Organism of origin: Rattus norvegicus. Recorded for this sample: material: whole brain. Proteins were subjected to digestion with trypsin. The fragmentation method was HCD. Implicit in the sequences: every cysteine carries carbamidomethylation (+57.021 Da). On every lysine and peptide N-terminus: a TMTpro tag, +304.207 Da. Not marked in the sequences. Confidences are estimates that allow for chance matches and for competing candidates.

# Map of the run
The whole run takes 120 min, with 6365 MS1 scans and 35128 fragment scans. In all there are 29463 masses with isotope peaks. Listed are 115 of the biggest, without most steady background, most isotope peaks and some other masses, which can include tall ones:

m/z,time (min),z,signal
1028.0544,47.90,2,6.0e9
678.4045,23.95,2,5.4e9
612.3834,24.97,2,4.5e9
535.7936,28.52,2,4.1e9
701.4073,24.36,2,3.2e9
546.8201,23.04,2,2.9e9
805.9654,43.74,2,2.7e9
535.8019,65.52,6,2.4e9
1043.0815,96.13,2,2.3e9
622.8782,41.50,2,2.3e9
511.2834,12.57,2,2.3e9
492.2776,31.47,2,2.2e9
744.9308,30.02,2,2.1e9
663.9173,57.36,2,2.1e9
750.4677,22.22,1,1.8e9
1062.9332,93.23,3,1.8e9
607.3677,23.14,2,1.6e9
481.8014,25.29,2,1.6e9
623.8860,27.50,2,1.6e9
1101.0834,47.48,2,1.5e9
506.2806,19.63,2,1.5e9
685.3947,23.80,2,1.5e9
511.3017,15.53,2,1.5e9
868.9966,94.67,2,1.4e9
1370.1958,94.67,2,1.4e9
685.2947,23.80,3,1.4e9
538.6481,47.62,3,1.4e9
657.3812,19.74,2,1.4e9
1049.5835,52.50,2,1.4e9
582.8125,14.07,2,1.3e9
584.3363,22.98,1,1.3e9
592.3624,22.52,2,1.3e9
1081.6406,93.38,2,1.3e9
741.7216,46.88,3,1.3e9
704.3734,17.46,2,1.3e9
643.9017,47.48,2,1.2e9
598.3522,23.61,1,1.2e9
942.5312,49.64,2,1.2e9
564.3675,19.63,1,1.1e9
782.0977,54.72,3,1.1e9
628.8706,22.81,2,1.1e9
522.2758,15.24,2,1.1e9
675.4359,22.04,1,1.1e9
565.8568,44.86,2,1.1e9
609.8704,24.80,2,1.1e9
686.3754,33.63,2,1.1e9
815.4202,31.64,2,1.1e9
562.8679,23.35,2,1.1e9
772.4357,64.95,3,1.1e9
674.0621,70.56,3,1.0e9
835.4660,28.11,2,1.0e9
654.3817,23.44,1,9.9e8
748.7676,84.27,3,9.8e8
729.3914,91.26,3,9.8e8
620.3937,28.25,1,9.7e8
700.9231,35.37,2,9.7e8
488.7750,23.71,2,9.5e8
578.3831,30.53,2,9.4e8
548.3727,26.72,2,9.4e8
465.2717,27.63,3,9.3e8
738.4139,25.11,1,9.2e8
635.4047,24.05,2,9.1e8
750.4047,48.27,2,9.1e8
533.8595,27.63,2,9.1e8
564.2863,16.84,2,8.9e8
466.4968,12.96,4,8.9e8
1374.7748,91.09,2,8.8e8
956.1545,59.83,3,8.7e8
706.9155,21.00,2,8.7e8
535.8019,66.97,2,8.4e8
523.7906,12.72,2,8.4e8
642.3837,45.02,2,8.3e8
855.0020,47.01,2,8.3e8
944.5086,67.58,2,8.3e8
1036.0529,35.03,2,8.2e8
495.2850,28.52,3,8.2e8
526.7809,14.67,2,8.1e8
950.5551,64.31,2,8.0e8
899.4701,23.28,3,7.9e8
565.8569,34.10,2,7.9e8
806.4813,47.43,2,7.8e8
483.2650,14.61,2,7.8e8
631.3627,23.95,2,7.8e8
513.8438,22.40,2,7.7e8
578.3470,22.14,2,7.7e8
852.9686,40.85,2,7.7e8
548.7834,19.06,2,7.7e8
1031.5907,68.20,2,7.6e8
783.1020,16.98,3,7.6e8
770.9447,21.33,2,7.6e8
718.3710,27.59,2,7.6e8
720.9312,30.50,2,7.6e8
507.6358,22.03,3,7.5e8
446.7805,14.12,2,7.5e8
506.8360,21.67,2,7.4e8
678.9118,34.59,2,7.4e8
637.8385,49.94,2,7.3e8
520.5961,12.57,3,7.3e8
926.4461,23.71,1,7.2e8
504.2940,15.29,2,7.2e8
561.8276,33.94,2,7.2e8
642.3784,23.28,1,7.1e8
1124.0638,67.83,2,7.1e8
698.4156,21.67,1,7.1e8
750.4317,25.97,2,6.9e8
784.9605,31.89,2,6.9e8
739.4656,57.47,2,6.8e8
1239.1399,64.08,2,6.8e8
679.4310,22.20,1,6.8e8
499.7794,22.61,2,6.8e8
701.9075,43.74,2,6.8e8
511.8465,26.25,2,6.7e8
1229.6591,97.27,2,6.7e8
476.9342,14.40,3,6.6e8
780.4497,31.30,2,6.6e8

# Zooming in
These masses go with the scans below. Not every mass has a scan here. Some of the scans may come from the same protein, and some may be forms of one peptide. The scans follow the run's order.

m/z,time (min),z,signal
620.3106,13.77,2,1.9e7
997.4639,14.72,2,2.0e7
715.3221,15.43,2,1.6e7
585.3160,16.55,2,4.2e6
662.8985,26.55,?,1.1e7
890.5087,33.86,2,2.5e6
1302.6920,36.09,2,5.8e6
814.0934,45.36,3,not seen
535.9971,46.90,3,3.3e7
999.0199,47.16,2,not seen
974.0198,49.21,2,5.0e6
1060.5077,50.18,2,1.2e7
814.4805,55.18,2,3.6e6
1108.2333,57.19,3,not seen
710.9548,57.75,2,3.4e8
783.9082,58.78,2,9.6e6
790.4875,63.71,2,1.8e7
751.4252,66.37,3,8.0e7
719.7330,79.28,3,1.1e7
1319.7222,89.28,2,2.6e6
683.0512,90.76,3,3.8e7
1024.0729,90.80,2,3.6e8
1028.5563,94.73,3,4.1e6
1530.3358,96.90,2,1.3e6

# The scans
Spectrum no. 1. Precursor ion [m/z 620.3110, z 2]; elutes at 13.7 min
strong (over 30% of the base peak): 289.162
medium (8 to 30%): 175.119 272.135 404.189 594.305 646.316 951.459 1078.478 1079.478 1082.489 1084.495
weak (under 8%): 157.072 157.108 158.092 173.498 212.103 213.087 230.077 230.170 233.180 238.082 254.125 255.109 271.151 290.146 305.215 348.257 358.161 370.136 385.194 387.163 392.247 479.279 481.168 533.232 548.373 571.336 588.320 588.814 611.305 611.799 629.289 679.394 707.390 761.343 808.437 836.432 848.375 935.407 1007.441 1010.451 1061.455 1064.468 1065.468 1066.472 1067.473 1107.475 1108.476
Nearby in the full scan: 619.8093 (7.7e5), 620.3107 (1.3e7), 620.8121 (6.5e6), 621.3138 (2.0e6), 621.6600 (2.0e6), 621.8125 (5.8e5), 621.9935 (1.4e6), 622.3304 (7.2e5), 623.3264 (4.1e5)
Proposed peptide: SSDLEDNR - 0.99
Fragment matches: y1-H2O+ at 157.108 | y1-NH3+ at 158.092 | y1+ at 175.119 | int(DN) at 230.077 | y2-H2O+ at 271.151 | y2-NH3+ at 272.135 | y2+ at 289.162 | tag ion at 305.215 | int(DLE) at 358.161 | y3-NH3+ at 387.163 | b1+ at 392.247 | y3+ at 404.189 | b2+ at 479.279 | y4+ at 533.232 | b3+ at 594.305 | prec-H2O++ at 611.305 | prec-NH3++ at 611.799 | y5-NH3+ at 629.289 | y5+ at 646.316 | a4+ at 679.394 | b4+ at 707.390 | y6+ at 761.343 | a5+ at 808.437 | b5+ at 836.432 | y7+ at 848.375 | b6+ at 951.459

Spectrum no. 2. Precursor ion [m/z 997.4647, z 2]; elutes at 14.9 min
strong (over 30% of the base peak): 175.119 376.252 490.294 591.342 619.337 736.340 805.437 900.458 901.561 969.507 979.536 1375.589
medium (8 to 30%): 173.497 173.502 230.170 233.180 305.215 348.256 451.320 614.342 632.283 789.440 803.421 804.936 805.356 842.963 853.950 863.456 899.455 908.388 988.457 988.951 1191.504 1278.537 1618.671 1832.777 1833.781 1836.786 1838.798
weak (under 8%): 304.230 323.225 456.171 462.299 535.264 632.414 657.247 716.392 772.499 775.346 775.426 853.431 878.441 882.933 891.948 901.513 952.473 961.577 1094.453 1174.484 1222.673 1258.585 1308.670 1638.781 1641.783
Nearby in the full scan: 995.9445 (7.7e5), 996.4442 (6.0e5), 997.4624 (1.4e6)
Proposed peptide: ANEPSPGEGDSNCVTR - 0.99
Fragment matches: y1+ at 175.119 | tag ion at 305.215 | a1+ at 348.256 | b1+ at 376.252 | int(PGEGD) at 456.171 | a2+ at 462.299 | b2+ at 490.294 | y4+ at 535.264 | a3+ at 591.342 | b3+ at 619.337 | y5-NH3+ at 632.283 | b4+ at 716.392 | y6+ at 736.340 | a5+ at 775.426 | b5+ at 803.421 | y8+ at 908.388 | prec-H2O++ at 988.457 | prec-NH3++ at 988.951 | y10+ at 1094.453 | y11-NH3+ at 1174.484 | y11+ at 1191.504 | b10+ at 1258.585 | y12+ at 1278.537 | y13+ at 1375.589 | y15+ at 1618.671

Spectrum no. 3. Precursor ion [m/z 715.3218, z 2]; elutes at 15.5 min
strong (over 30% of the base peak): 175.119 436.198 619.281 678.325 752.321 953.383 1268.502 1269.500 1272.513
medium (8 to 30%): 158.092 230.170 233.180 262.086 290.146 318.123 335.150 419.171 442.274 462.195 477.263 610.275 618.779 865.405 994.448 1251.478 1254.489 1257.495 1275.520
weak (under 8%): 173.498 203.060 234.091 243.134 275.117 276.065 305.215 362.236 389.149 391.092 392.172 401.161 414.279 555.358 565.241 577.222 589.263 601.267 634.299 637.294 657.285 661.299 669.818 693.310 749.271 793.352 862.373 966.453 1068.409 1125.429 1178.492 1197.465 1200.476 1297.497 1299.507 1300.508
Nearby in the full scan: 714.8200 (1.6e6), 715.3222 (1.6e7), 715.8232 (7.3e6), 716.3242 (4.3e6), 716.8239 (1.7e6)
Proposed peptide: GDCDLETCR - 0.99
Fragment matches: y1-NH3+ at 158.092 | y1+ at 175.119 | int(TC-CO) at 234.091 | int(LE) at 243.134 | int(TC) at 262.086 | int(DC) at 276.065 | tag ion at 305.215 | y2-NH3+ at 318.123 | y2+ at 335.150 | b1+ at 362.236 | int(CDL) at 389.149 | int(DCD) at 391.092 | y3-NH3+ at 419.171 | y3+ at 436.198 | b2+ at 477.263 | y4+ at 565.241 | b3-H2O+ at 619.281 | b3+ at 637.294 | y5-NH3+ at 661.299 | y5+ at 678.325 | b4+ at 752.321 | y6+ at 793.352 | b5+ at 865.405 | y7+ at 953.383 | a6+ at 966.453 | b6+ at 994.448 | y8+ at 1068.409

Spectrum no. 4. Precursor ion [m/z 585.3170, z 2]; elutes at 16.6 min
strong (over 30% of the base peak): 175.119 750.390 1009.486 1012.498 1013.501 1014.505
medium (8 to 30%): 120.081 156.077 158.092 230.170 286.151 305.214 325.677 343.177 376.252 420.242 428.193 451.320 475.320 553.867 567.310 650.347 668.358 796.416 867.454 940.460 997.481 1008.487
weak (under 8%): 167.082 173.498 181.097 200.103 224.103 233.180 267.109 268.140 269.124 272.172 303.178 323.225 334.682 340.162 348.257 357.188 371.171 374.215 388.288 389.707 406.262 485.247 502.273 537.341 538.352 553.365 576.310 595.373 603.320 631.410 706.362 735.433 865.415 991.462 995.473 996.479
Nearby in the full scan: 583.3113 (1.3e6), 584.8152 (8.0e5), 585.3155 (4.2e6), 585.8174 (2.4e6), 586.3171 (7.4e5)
Proposed peptide: DFTQAQR - 0.99
Fragment matches: immonium F at 120.081 | y1-NH3+ at 158.092 | y1+ at 175.119 | y2-NH3+ at 286.151 | y2+ at 303.178 | tag ion at 305.214 | y3-NH3+ at 357.188 | y3+ at 374.215 | b1+ at 420.242 | y4-NH3+ at 485.247 | y4+ at 502.273 | b2+ at 567.310 | prec-H2O++ at 576.310 | y5+ at 603.320 | b3-H2O+ at 650.347 | b3+ at 668.358 | y6+ at 750.390 | b4+ at 796.416 | b5+ at 867.454

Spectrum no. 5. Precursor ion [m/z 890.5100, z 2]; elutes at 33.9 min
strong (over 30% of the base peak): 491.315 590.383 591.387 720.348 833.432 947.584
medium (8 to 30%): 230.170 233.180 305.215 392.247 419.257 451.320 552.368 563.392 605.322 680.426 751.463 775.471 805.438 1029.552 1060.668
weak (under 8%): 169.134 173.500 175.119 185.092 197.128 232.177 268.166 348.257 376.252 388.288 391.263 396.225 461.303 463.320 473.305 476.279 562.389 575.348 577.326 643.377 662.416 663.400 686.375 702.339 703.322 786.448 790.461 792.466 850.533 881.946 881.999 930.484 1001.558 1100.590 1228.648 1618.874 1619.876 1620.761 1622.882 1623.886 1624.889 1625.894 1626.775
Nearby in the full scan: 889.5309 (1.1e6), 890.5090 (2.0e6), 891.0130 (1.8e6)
Proposed peptide: NGEDIPVAQTK - 0.99
Fragment matches: int(PV-CO) at 169.134 | int(PV) at 197.128 | int(PVA) at 268.166 | tag ion at 305.215 | a1+ at 391.263 | int(PVAQ) at 396.225 | b1+ at 419.257 | y1+ at 451.320 | b2+ at 476.279 | y2+ at 552.368 | a3+ at 577.326 | b3+ at 605.322 | y3-H2O+ at 662.416 | y3-NH3+ at 663.400 | y3+ at 680.426 | b4-H2O+ at 702.339 | b4-NH3+ at 703.322 | b4+ at 720.348 | y4+ at 751.463 | a5+ at 805.438 | b5+ at 833.432 | y5+ at 850.533 | prec-NH3++ at 881.999 | b6+ at 930.484 | y6+ at 947.584 | a7+ at 1001.558 | b7+ at 1029.552 | y7+ at 1060.668 | b8+ at 1100.590 | b9+ at 1228.648

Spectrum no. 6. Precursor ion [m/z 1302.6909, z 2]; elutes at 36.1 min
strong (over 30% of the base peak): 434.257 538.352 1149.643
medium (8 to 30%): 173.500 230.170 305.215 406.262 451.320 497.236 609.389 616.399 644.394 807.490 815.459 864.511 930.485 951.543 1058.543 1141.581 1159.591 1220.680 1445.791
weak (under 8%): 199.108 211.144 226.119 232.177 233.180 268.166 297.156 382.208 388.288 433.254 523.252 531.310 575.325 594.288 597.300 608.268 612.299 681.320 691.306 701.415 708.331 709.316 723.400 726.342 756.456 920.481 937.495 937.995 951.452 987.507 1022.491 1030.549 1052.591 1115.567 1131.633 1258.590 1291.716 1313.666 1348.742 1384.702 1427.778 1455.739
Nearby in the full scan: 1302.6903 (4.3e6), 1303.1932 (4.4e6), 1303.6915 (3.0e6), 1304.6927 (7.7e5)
Proposed peptide: EPLGNDGATPGAAPTSGPTASK - 0.99
Fragment matches: int(TP) at 199.108 | int(PL) at 211.144 | int(PGA) at 226.119 | int(PLG) at 268.166 | int(PGAA) at 297.156 | tag ion at 305.215 | int(PLGN) at 382.208 | a1+ at 406.262 | b1+ at 434.257 | y1+ at 451.320 | int(PLGND) at 497.236 | b2+ at 531.310 | y2+ at 538.352 | y3+ at 609.389 | a3+ at 616.399 | b3+ at 644.394 | b4+ at 701.415 | y13++ at 723.400 | y5+ at 807.490 | b5+ at 815.459 | y6+ at 864.511 | b6+ at 930.485 | y7+ at 951.543 | b7+ at 987.507 | a8+ at 1030.549 | y8+ at 1052.591 | b8+ at 1058.543 | y9-H2O+ at 1131.633 | b9-H2O+ at 1141.581 | y9+ at 1149.643 | b9+ at 1159.591 | y10+ at 1220.680 | y11+ at 1291.716 | b11+ at 1313.666 | y12+ at 1348.742 | b12+ at 1384.702 | y13-H2O+ at 1427.778 | y13+ at 1445.791 | b13+ at 1455.739

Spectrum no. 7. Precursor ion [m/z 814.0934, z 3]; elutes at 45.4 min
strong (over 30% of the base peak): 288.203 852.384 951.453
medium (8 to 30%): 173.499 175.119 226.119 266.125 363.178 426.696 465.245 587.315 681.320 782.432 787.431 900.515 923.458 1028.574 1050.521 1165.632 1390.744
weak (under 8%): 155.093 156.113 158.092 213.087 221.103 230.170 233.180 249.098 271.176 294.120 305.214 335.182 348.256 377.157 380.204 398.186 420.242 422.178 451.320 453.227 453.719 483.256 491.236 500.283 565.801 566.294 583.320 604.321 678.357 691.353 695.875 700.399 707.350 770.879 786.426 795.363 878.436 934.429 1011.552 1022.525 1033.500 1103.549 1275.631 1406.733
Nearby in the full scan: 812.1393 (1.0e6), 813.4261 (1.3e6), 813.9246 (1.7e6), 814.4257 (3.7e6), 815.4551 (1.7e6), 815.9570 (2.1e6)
Proposed peptide: CTDNGVVPQHQLSISPDIR - 0.99
Fragment matches: y1-NH3+ at 158.092 | y1+ at 175.119 | int(PD) at 213.087 | int(PQ) at 226.119 | int(QH) at 266.125 | y2-NH3+ at 271.176 | y2+ at 288.203 | tag ion at 305.214 | int(PQH) at 363.178 | b1+ at 465.245 | y4-NH3+ at 483.256 | int(PQHQ) at 491.236 | y4+ at 500.283 | b2+ at 566.294 | y10++ at 583.320 | y5+ at 587.315 | int(PQHQL) at 604.321 | b3+ at 681.320 | int(PQHQLS) at 691.353 | y12++ at 695.875 | y6+ at 700.399 | b11++ at 770.879 | y14-NH3++ at 786.426 | y7+ at 787.431 | b4+ at 795.363 | b5+ at 852.384 | y8+ at 900.515 | a6+ at 923.458 | b6-NH3+ at 934.429 | b6+ at 951.453 | y9-NH3+ at 1011.552 | a7+ at 1022.525 | y9+ at 1028.574 | b7-NH3+ at 1033.500 | b7+ at 1050.521 | y10+ at 1165.632 | b9+ at 1275.631 | y12+ at 1390.744

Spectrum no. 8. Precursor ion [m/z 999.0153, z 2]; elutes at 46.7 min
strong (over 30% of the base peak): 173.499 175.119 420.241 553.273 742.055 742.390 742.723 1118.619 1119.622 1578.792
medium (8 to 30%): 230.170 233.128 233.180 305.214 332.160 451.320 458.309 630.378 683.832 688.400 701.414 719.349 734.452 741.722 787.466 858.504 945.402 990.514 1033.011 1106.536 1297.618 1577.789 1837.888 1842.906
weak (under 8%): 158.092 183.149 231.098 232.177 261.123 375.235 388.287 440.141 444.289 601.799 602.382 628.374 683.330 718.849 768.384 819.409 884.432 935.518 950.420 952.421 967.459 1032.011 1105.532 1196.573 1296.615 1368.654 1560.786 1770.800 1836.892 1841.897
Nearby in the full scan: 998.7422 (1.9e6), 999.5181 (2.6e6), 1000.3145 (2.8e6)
Proposed peptide: DPLATGQSFGQSESIR - 0.90
Fragment matches: y1-NH3+ at 158.092 | y1+ at 175.119 | tag ion at 305.214 | y3+ at 375.235 | b1+ at 420.241 | a3+ at 602.382 | b3+ at 630.378 | b4+ at 701.414 | y12+ at 1296.615 | y15+ at 1577.789

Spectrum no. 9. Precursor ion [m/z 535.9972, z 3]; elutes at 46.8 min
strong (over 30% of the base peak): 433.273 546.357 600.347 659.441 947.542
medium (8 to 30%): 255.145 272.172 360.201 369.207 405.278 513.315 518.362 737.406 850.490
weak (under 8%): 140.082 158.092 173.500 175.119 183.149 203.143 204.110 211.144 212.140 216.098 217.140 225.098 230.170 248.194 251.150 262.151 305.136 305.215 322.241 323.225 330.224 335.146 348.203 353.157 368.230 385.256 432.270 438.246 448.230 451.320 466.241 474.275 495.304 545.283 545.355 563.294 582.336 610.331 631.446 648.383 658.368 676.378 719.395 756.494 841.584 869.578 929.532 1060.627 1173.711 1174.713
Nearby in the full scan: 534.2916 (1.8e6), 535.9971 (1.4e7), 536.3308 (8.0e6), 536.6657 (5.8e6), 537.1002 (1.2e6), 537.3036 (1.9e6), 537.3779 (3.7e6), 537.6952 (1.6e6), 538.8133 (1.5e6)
Proposed peptide: QLLLERFLNR - 0.45
Fragment matches: y1-NH3+ at 158.092 | y1+ at 175.119 | tag ion at 305.215 | a1+ at 405.278 | b1+ at 433.273 | y7++ at 474.275 | a2+ at 518.362 | b2+ at 546.357 | a3+ at 631.446 | b3+ at 659.441 | y7-H2O+ at 929.532 | y7+ at 947.542 | y8+ at 1060.627 | y9+ at 1173.711 | y9+ isotope at 1174.713

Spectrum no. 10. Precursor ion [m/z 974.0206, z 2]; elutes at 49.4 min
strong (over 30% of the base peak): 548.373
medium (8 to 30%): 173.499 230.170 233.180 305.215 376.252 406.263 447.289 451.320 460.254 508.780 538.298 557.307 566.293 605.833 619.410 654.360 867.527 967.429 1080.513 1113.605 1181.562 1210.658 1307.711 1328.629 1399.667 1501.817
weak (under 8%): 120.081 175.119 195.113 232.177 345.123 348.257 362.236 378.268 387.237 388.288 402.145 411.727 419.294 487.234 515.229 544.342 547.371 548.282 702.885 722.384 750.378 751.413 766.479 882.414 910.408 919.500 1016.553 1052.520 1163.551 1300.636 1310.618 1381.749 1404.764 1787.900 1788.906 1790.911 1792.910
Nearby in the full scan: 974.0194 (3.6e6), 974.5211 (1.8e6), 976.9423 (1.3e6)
Proposed peptide: TCPSCGITFAPK - 0.99
Fragment matches: immonium F at 120.081 | tag ion at 305.215 | int(CPS) at 345.123 | a1+ at 378.268 | int(PSCG) at 402.145 | b1+ at 406.263 | y1+ at 451.320 | int(PSCGI) at 515.229 | a2+ at 538.298 | b2-H2O+ at 548.282 | y2+ at 548.373 | b2+ at 566.293 | y3+ at 619.410 | a4+ at 722.384 | b4+ at 750.378 | y4+ at 766.479 | y5+ at 867.527 | a5+ at 882.414 | b5+ at 910.408 | b6+ at 967.429 | a7+ at 1052.520 | b7+ at 1080.513 | b8-H2O+ at 1163.551 | b8+ at 1181.562 | a9+ at 1300.636 | b9-H2O+ at 1310.618 | b9+ at 1328.629 | y10+ at 1381.749 | b10+ at 1399.667
Probably mixed in: AAPPPPPPPPPPLGADR (2+), giving y1+ at 175.119 | b2+ at 447.289 | b3+ at 544.342 | y9+ at 919.500 | y10+ at 1016.553 | y11+ at 1113.605 | y12+ at 1210.658 | y13+ at 1307.711 | y14+ at 1404.764 | y15+ at 1501.817

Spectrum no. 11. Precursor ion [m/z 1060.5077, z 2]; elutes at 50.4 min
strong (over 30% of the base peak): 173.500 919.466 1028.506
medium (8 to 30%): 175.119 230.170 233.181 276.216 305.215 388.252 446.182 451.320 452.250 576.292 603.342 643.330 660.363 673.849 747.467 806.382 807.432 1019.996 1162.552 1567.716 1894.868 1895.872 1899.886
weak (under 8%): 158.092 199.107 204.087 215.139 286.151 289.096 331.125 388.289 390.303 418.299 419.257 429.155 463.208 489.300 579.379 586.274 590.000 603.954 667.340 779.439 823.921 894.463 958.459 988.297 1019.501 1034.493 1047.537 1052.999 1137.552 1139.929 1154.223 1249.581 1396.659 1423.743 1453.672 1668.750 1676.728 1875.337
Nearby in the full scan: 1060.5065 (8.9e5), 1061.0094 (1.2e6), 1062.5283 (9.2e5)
Proposed peptide: M(ox)TNGFSGADLTEICQR - 0.99
Fragment matches: y1-NH3+ at 158.092 | y1+ at 175.119 | y2-NH3+ at 286.151 | tag ion at 305.215 | int(SGAD) at 331.125 | y3-NH3+ at 446.182 | b1+ at 452.250 | y3+ at 463.208 | b2-CH4SO+ at 489.300 | y4+ at 576.292 | b3-CH4SO+ at 603.342 | b4-CH4SO+ at 660.363 | b3+ at 667.340 | y6+ at 806.382 | b5-CH4SO+ at 807.432 | b6-CH4SO+ at 894.463 | y7+ at 919.466 | b6+ at 958.459 | prec-CH4SO++ at 1028.506 | y8+ at 1034.493 | b9-CH4SO+ at 1137.552 | y10+ at 1162.552 | y11+ at 1249.581 | y12+ at 1396.659 | y13+ at 1453.672 | y14+ at 1567.716 | y15+ at 1668.750

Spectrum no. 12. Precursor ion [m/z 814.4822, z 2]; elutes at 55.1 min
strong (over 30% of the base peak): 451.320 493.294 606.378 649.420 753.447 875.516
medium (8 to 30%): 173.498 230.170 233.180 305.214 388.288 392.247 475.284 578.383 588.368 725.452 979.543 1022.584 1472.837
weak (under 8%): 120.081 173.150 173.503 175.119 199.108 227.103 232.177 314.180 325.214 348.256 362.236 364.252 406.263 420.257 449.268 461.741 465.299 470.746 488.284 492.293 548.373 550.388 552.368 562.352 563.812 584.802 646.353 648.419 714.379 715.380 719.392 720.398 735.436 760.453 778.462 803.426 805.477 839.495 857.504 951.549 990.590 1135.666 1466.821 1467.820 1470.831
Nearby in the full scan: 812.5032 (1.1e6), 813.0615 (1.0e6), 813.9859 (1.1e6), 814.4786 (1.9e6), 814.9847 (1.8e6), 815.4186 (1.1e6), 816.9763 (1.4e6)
Proposed peptide: STLFPEPTK - 0.99
Fragment matches: immonium F at 120.081 | int(PT) at 199.108 | int(PE) at 227.103 | tag ion at 305.214 | a1+ at 364.252 | b1+ at 392.247 | y1+ at 451.320 | a2+ at 465.299 | b2-H2O+ at 475.284 | b2+ at 493.294 | y2+ at 552.368 | a3+ at 578.383 | b3-H2O+ at 588.368 | b3+ at 606.378 | y3+ at 649.420 | a4+ at 725.452 | b4-H2O+ at 735.436 | b4+ at 753.447 | y4-H2O+ at 760.453 | y4+ at 778.462 | prec-H2O++ at 805.477 | y5-H2O+ at 857.504 | y5+ at 875.516 | a6+ at 951.549 | b6+ at 979.543 | y6+ at 1022.584 | y7+ at 1135.666

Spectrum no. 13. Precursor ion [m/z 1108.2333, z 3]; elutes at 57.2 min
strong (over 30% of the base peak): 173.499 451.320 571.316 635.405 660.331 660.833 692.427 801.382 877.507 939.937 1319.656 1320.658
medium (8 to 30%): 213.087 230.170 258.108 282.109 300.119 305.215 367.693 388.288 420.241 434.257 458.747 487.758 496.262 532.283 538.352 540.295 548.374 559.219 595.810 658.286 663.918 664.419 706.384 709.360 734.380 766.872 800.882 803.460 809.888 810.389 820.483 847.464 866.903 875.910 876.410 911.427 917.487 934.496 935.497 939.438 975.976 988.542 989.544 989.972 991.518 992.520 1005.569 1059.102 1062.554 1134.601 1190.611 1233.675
Proposed peptide: EHYLSGAQEPDSMAGVIVEQGQGPSK - 0.99
Fragment matches: int(PD) at 213.087 | int(QE) at 258.108 | int(PDS-H2O) at 282.109 | int(PDS) at 300.119 | tag ion at 305.215 | b3++ at 367.693 | b1+ at 434.257 | y1+ at 451.320 | b5-H2O++ at 458.747 | b6++ at 496.262 | y2+ at 538.352 | int(PDSMAG) at 559.219 | b2+ at 571.316 | b8++ at 595.810 | y3+ at 635.405 | b9++ at 660.331 | b9++ isotope at 660.833 | y4+ at 692.427 | a3+ at 706.384 | b3+ at 734.380 | b12-H2O++ at 800.882 | b12-NH3++ at 801.382 | y5-NH3+ at 803.460 | b12++ at 809.888 | b12++ isotope at 810.389 | y5+ at 820.483 | b4+ at 847.464 | y6+ at 877.507 | b5+ at 934.496 | b5+ isotope at 935.497 | b15++ at 939.438 | b15++ isotope at 939.937 | y7-NH3+ at 988.542 | b6+ at 991.518 | b6+ isotope at 992.520 | y7+ at 1005.569 | b7+ at 1062.554 | y8+ at 1134.601 | b8+ at 1190.611 | y9+ at 1233.675 | b9+ at 1319.656 | b9+ isotope at 1320.658

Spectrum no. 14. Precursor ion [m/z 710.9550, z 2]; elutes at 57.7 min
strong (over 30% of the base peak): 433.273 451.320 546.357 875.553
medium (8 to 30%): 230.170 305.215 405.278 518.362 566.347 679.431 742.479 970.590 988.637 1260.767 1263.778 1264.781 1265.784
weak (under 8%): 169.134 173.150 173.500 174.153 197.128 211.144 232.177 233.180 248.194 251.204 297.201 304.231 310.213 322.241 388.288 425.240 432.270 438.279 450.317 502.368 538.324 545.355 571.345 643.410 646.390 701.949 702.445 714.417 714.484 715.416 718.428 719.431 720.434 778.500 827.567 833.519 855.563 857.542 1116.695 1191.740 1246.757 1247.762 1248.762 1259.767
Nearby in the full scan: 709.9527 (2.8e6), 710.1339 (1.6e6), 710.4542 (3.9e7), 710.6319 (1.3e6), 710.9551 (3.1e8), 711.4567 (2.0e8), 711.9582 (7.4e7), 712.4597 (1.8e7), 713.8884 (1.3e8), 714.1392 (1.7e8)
Proposed peptide: QLPVLDK - 0.99
Fragment matches: int(PV-CO) at 169.134 | int(PV) at 197.128 | int(LP) at 211.144 | tag ion at 305.215 | int(LPV) at 310.213 | a1+ at 405.278 | int(PVLD) at 425.240 | b1+ at 433.273 | y5++ at 438.279 | y1+ at 451.320 | a2+ at 518.362 | b2+ at 546.357 | y2+ at 566.347 | b3+ at 643.410 | y3+ at 679.431 | prec-H2O++ at 701.949 | prec-NH3++ at 702.445 | a4+ at 714.484 | b4+ at 742.479 | y4+ at 778.500 | a5+ at 827.567 | b5+ at 855.563 | y5-H2O+ at 857.542 | y5+ at 875.553 | b6+ at 970.590 | y6+ at 988.637

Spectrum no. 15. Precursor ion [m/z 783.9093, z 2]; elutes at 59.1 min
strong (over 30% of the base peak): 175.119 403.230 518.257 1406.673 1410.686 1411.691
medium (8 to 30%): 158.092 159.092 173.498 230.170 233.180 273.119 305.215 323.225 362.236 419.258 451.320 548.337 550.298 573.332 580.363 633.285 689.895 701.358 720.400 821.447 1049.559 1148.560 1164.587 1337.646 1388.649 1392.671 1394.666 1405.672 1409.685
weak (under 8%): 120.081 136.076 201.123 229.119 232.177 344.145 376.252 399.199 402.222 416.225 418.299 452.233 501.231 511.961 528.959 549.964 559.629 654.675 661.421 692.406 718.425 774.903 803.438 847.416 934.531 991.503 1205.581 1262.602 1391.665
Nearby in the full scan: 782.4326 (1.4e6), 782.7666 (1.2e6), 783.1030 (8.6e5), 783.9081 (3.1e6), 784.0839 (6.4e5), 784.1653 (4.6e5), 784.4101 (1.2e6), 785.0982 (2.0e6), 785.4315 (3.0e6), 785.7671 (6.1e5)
Proposed peptide: GGPGFTLDDLDR - 0.99
Fragment matches: immonium F at 120.081 | y1-NH3+ at 158.092 | y1+ at 175.119 | int(LD-CO) at 201.123 | int(LD) at 229.119 | y2-NH3+ at 273.119 | tag ion at 305.215 | int(LDD) at 344.145 | b1+ at 362.236 | y3+ at 403.230 | b2+ at 419.258 | y4-NH3+ at 501.231 | y4+ at 518.257 | b4+ at 573.332 | y5+ at 633.285 | a5+ at 692.406 | b5+ at 720.400 | prec-H2O++ at 774.903 | b6-H2O+ at 803.438 | b6+ at 821.447 | y7+ at 847.416 | b7+ at 934.531 | b8+ at 1049.559 | y10+ at 1148.560 | b9+ at 1164.587 | y11+ at 1205.581

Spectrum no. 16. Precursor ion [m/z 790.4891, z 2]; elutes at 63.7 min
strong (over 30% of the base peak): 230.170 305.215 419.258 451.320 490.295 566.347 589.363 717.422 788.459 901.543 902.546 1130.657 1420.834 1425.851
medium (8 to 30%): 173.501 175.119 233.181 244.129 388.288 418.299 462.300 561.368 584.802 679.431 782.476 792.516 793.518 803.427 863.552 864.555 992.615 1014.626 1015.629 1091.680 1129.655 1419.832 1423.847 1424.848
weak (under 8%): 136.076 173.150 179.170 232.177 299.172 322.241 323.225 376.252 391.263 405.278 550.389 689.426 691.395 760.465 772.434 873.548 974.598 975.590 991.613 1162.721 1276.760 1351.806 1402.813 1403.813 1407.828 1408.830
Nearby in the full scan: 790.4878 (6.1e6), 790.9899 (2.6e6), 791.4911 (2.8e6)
Proposed peptide: NAVQALIDK - 0.99
Fragment matches: int(AVQ) at 299.172 | tag ion at 305.215 | a1+ at 391.263 | b1+ at 419.258 | y1+ at 451.320 | a2+ at 462.300 | b2+ at 490.295 | a3+ at 561.368 | y2+ at 566.347 | b3+ at 589.363 | y3+ at 679.431 | a4+ at 689.426 | b4+ at 717.422 | a5+ at 760.465 | b5+ at 788.459 | y4+ at 792.516 | y5+ at 863.552 | y5+ isotope at 864.555 | a6+ at 873.548 | b6+ at 901.543 | b6+ isotope at 902.546 | y6+ at 991.613 | b7+ at 1014.626 | b8+ at 1129.655

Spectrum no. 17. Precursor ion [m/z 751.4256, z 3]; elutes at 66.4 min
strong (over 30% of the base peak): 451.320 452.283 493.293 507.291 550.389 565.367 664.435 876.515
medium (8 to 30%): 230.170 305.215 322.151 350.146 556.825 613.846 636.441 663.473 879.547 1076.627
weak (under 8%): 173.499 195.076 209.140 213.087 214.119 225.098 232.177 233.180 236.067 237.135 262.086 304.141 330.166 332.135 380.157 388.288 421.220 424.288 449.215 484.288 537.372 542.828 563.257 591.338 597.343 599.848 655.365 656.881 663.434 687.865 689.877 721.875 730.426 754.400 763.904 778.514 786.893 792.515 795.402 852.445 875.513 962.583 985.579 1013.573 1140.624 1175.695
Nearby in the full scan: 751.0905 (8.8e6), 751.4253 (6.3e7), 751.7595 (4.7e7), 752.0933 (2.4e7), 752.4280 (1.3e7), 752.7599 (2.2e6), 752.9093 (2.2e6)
Proposed peptide: FLVPDHVNM(ox)SELVK - 0.99
Fragment matches: int(HV-CO) at 209.140 | int(PD) at 213.087 | int(VN) at 214.119 | int(HV) at 237.135 | int(NM(ox)) at 262.086 | tag ion at 305.215 | int(SEL) at 330.166 | int(PDH) at 350.146 | a1+ at 424.288 | int(VPDH) at 449.215 | y1+ at 451.320 | b1+ at 452.283 | b6++ at 507.291 | a2+ at 537.372 | y2+ at 550.389 | b7++ at 556.825 | int(PDHVN) at 563.257 | b2+ at 565.367 | b8++ at 613.846 | a3+ at 636.441 | y3+ at 663.473 | b3+ at 664.435 | b10-H2O++ at 721.875 | b11-NH3++ at 786.893 | y4+ at 792.515 | b11++ at 795.402 | b5+ at 876.515 | y5+ at 879.547 | y6-CH4SO+ at 962.583 | a6+ at 985.579 | b6+ at 1013.573 | y7-CH4SO+ at 1076.627 | y7+ at 1140.624 | y8-CH4SO+ at 1175.695

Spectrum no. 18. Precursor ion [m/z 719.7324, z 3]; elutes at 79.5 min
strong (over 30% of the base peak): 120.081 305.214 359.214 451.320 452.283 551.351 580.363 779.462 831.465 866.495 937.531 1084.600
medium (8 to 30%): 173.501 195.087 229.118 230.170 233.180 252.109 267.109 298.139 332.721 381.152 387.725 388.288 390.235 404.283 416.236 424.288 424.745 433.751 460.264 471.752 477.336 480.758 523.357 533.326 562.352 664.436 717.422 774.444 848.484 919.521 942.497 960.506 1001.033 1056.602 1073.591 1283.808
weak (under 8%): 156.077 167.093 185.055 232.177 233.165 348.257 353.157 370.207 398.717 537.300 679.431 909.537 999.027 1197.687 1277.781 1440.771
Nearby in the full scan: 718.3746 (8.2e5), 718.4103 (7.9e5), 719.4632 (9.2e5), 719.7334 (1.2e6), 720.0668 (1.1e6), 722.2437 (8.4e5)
Proposed peptide: FVLDSAFLEGGHEK - 0.99
Fragment matches: immonium F at 120.081 | int(GH-CO) at 167.093 | int(GH) at 195.087 | int(LD) at 229.118 | int(GGH) at 252.109 | int(HE) at 267.109 | tag ion at 305.214 | y3++ at 359.214 | int(EGGH) at 381.152 | y4++ at 387.725 | y5++ at 416.236 | a1+ at 424.288 | y1+ at 451.320 | b1+ at 452.283 | y6-H2O++ at 471.752 | y6++ at 480.758 | a2+ at 523.357 | y7++ at 537.300 | b2+ at 551.351 | y2-H2O+ at 562.352 | y2+ at 580.363 | b3+ at 664.436 | y3+ at 717.422 | y4+ at 774.444 | b4+ at 779.462 | y5+ at 831.465 | b5-H2O+ at 848.484 | b5+ at 866.495 | a6+ at 909.537 | b6-H2O+ at 919.521 | b6+ at 937.531 | y6-H2O+ at 942.497 | y6+ at 960.506 | a7+ at 1056.602 | y7+ at 1073.591 | b7+ at 1084.600 | b8+ at 1197.687 | b11+ at 1440.771

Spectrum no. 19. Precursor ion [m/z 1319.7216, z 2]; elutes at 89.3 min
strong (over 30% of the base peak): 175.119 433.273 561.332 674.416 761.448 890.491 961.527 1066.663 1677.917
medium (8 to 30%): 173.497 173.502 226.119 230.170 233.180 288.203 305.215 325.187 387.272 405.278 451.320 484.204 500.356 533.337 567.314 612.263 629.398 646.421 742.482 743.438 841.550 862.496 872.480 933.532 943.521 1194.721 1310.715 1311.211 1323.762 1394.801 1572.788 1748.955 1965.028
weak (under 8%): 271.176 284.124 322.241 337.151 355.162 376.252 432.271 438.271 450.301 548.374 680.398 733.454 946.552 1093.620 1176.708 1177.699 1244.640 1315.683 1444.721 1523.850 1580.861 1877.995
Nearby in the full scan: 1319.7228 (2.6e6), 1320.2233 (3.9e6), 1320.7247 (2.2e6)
Proposed peptide: QQLSEAPGEAEQPQVLEIVLR - 0.99
Fragment matches: y1+ at 175.119 | int(QP) at 226.119 | y2-NH3+ at 271.176 | int(PGE) at 284.124 | y2+ at 288.203 | tag ion at 305.215 | int(PQV) at 325.187 | int(EQP-H2O) at 337.151 | int(EQP) at 355.162 | y3+ at 387.272 | a1+ at 405.278 | b1+ at 433.273 | int(PQVL) at 438.271 | int(PGEAE) at 484.204 | y4+ at 500.356 | a2+ at 533.337 | b2+ at 561.332 | int(PQVLE) at 567.314 | int(PGEAEQ) at 612.263 | y5+ at 629.398 | a3+ at 646.421 | b3+ at 674.416 | int(PQVLEI) at 680.398 | a4+ at 733.454 | y6+ at 742.482 | b4-H2O+ at 743.438 | b4+ at 761.448 | y7+ at 841.550 | a5+ at 862.496 | b5-H2O+ at 872.480 | b5+ at 890.491 | a6+ at 933.532 | b6-H2O+ at 943.521 | b6+ at 961.527 | y9+ at 1066.663 | y10-H2O+ at 1176.708 | y10-NH3+ at 1177.699 | y10+ at 1194.721 | b9+ at 1244.640 | prec-H2O++ at 1310.715 | prec-NH3++ at 1311.211 | b10+ at 1315.683 | y11+ at 1323.762 | y12+ at 1394.801 | b11+ at 1444.721 | y13+ at 1523.850 | b12+ at 1572.788 | y14+ at 1580.861 | y15+ at 1677.917 | y16+ at 1748.955 | y17+ at 1877.995 | y18+ at 1965.028

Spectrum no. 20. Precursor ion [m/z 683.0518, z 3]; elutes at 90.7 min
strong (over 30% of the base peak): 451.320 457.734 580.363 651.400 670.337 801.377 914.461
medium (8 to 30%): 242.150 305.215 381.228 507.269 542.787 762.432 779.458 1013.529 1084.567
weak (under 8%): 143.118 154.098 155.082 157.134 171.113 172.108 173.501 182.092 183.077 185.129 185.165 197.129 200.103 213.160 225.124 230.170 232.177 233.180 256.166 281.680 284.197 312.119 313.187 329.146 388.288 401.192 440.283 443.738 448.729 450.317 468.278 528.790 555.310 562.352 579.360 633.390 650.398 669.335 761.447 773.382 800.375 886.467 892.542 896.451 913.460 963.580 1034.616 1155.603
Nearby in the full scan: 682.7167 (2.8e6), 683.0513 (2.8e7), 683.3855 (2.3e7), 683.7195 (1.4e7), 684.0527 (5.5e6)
Proposed peptide: YSDMIVAAIQAEK - 0.99
Fragment matches: int(VA-CO) at 143.118 | int(AI-CO) at 157.134 | int(VA) at 171.113 | int(QA-CO) at 172.108 | int(AI) at 185.129 | int(IV-CO) at 185.165 | int(QA) at 200.103 | int(IV) at 213.160 | int(IQ) at 242.150 | int(AAI) at 256.166 | y2-H2O++ at 281.680 | int(IVA) at 284.197 | tag ion at 305.215 | int(AIQ) at 313.187 | int(QAE) at 329.146 | y4-H2O++ at 381.228 | a1+ at 440.283 | y1+ at 451.320 | b1+ at 468.278 | b2+ at 555.310 | y2-H2O+ at 562.352 | y2+ at 580.363 | y3-H2O+ at 633.390 | y3+ at 651.400 | b3+ at 670.337 | y4-H2O+ at 761.447 | y4-NH3+ at 762.432 | a4+ at 773.382 | y4+ at 779.458 | b4+ at 801.377 | a5+ at 886.467 | y5+ at 892.542 | b5-H2O+ at 896.451 | b5+ at 914.461 | y6+ at 963.580 | b6+ at 1013.529 | y7+ at 1034.616 | b7+ at 1084.567 | b8+ at 1155.603

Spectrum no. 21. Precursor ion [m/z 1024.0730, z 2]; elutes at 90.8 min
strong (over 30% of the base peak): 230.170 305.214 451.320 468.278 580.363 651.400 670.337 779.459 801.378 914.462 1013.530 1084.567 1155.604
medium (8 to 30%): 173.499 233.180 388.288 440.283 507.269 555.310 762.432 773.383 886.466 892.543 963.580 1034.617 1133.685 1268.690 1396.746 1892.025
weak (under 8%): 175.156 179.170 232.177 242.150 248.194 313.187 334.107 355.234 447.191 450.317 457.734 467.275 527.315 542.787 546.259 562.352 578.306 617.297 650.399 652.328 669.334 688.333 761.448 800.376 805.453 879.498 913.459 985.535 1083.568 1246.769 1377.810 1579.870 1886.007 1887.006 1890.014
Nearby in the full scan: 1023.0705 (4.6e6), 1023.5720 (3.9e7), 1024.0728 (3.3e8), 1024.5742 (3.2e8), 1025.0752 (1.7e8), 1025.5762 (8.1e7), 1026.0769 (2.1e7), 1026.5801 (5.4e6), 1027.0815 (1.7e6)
Same neutral mass as scan 20, at another charge and at about the same time. Shared peaks include that scan's b8+, y1+, y2+, y3+, y4+, y5+, y6+ and y7+.
Proposed peptide: YSDMIVAAIQAEK - 0.99
Fragment matches: int(IQ) at 242.150 | tag ion at 305.214 | int(AIQ) at 313.187 | int(SDM) at 334.107 | int(IVAA) at 355.234 | a1+ at 440.283 | int(SDMI) at 447.191 | y1+ at 451.320 | b1+ at 468.278 | a2+ at 527.315 | b2+ at 555.310 | y2-H2O+ at 562.352 | y2+ at 580.363 | y3+ at 651.400 | b3-H2O+ at 652.328 | b3+ at 670.337 | y4-H2O+ at 761.448 | y4-NH3+ at 762.432 | a4+ at 773.383 | y4+ at 779.459 | b4+ at 801.378 | a5+ at 886.466 | y5+ at 892.543 | b5+ at 914.462 | y6+ at 963.580 | a6+ at 985.535 | b6+ at 1013.530 | y7+ at 1034.617 | b7+ at 1084.567 | y8+ at 1133.685 | b8+ at 1155.604 | y9+ at 1246.769 | b9+ at 1268.690 | y10+ at 1377.810 | b10+ at 1396.746 | y12+ at 1579.870

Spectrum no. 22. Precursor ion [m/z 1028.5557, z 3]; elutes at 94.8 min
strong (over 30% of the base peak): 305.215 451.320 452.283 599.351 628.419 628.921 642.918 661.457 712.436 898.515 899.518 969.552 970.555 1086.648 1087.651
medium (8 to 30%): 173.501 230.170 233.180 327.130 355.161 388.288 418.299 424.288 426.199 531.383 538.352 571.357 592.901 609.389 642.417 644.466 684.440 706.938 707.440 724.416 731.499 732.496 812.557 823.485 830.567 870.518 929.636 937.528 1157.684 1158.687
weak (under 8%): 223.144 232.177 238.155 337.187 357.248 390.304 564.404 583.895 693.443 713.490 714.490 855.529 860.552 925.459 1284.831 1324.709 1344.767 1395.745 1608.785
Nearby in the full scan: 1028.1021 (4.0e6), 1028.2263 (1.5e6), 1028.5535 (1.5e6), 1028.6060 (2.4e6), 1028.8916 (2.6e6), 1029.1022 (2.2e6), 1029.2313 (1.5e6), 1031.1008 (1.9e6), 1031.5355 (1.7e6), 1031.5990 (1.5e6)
Proposed peptide: ILLSVVSM(ox)LAEPNDESGANVDASK - 0.99
Fragment matches: tag ion at 305.215 | int(PND) at 327.130 | a1+ at 390.304 | b1+ at 418.299 | y1+ at 451.320 | b2+ at 531.383 | y2+ at 538.352 | y3+ at 609.389 | b3+ at 644.466 | b4-H2O+ at 713.490 | y4+ at 724.416 | b4+ at 731.499 | b5-H2O+ at 812.557 | y5+ at 823.485 | b5+ at 830.567 | b6+ at 929.636 | y6+ at 937.528

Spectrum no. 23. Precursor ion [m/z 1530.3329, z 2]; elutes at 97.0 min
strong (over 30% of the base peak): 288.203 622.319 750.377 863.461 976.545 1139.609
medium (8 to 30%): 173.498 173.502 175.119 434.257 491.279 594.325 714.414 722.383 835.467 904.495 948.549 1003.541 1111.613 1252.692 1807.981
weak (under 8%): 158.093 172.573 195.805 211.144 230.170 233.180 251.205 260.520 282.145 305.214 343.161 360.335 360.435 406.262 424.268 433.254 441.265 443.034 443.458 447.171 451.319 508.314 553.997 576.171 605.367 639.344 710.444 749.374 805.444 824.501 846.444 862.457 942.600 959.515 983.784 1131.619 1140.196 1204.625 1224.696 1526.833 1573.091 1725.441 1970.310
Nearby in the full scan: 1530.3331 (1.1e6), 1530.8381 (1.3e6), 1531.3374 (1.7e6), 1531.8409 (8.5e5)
Proposed peptide: EGMQLIYLPPSPLLAESTTPITDIR - 0.99
Fragment matches: y1-NH3+ at 158.093 | y1+ at 175.119 | int(LP) at 211.144 | int(PPS) at 282.145 | y2+ at 288.203 | tag ion at 305.214 | a1+ at 406.262 | b1+ at 434.257 | b2+ at 491.279 | int(PSPLL) at 508.314 | a3+ at 594.325 | int(PPSPLL) at 605.367 | b3+ at 622.319 | y6+ at 714.414 | a4+ at 722.383 | b4+ at 750.377 | a5+ at 835.467 | b5+ at 863.461 | y17++ at 904.495 | a6+ at 948.549 | b6-NH3+ at 959.515 | b6+ at 976.545 | y9+ at 1003.541 | a7+ at 1111.613 | b7+ at 1139.609 | a8+ at 1224.696 | b8+ at 1252.692 | y14+ at 1526.833 | y17+ at 1807.981

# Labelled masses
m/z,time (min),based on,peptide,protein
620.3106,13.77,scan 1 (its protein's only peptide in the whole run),SSDLEDNR,Sipa1l1 (rests on one peptide)
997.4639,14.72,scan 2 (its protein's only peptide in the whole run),ANEPSPGEGDSNCVTR,Cp (rests on one peptide)
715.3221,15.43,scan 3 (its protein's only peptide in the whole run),GDCDLETCR,Dgki (rests on one peptide)
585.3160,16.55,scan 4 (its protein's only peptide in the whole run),DFTQAQR,Reln (rests on one peptide)
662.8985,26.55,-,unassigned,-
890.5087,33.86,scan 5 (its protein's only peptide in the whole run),NGEDIPVAQTK,Ptprk (rests on one peptide)
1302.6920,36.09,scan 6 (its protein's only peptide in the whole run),EPLGNDGATPGAAPTSGPTASK,Vps11 (rests on one peptide)
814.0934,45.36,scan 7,CTDNGVVPQHQLSISPDIR,Adcy9
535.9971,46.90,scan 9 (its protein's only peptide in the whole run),QLLLERFLNR (only a guess),"Spring1, if the peptide is right (rests on one peptide)"
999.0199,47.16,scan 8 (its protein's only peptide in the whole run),DPLATGQSFGQSESIR,Rbm12b (rests on one peptide)
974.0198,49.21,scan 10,TCPSCGITFAPK,Adcy9
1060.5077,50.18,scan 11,M(ox)TNGFSGADLTEICQR,Vcp
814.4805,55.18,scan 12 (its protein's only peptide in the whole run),STLFPEPTK,Champ1 (rests on one peptide)
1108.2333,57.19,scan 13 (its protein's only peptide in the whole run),EHYLSGAQEPDSMAGVIVEQGQGPSK,Plxna3 (rests on one peptide)
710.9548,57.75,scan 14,QLPVLDK,Map1lc3a (or a close relative)
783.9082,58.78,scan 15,GGPGFTLDDLDR,Bcar1
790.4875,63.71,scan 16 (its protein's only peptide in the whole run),NAVQALIDK,Tmem68 (rests on one peptide)
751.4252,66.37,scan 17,FLVPDHVNM(ox)SELVK,Map1lc3a
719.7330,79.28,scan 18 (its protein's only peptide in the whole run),FVLDSAFLEGGHEK,Prorsd1 (rests on one peptide)
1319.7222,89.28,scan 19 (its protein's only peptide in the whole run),QQLSEAPGEAEQPQVLEIVLR,Erich5 (rests on one peptide)
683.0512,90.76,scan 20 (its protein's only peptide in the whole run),YSDMIVAAIQAEK,H1-0 (rests on one peptide)
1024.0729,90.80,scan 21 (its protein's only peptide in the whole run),YSDMIVAAIQAEK,H1-0 (rests on one peptide)
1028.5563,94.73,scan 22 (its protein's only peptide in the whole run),ILLSVVSM(ox)LAEPNDESGANVDASK,Ube2g2 (rests on one peptide)
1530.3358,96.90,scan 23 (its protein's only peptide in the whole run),EGMQLIYLPPSPLLAESTTPITDIR,Nrdc (rests on one peptide)

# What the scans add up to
- Scans 7 and 10: 2 peptides of Adenylate cyclase type 9 (Adcy9, M0R5U4). These scans cover residues 629-640 and 1265-1283 of its 1373 residues.
- Scans 14 and 17: 2 peptides of Microtubule-associated protein 1 light chain 3 alpha (Map1lc3a, Q6XVN8). These scans cover residues 43-49 and 52-65 of its 121 residues. 1 of the peptides could also come from a close relative.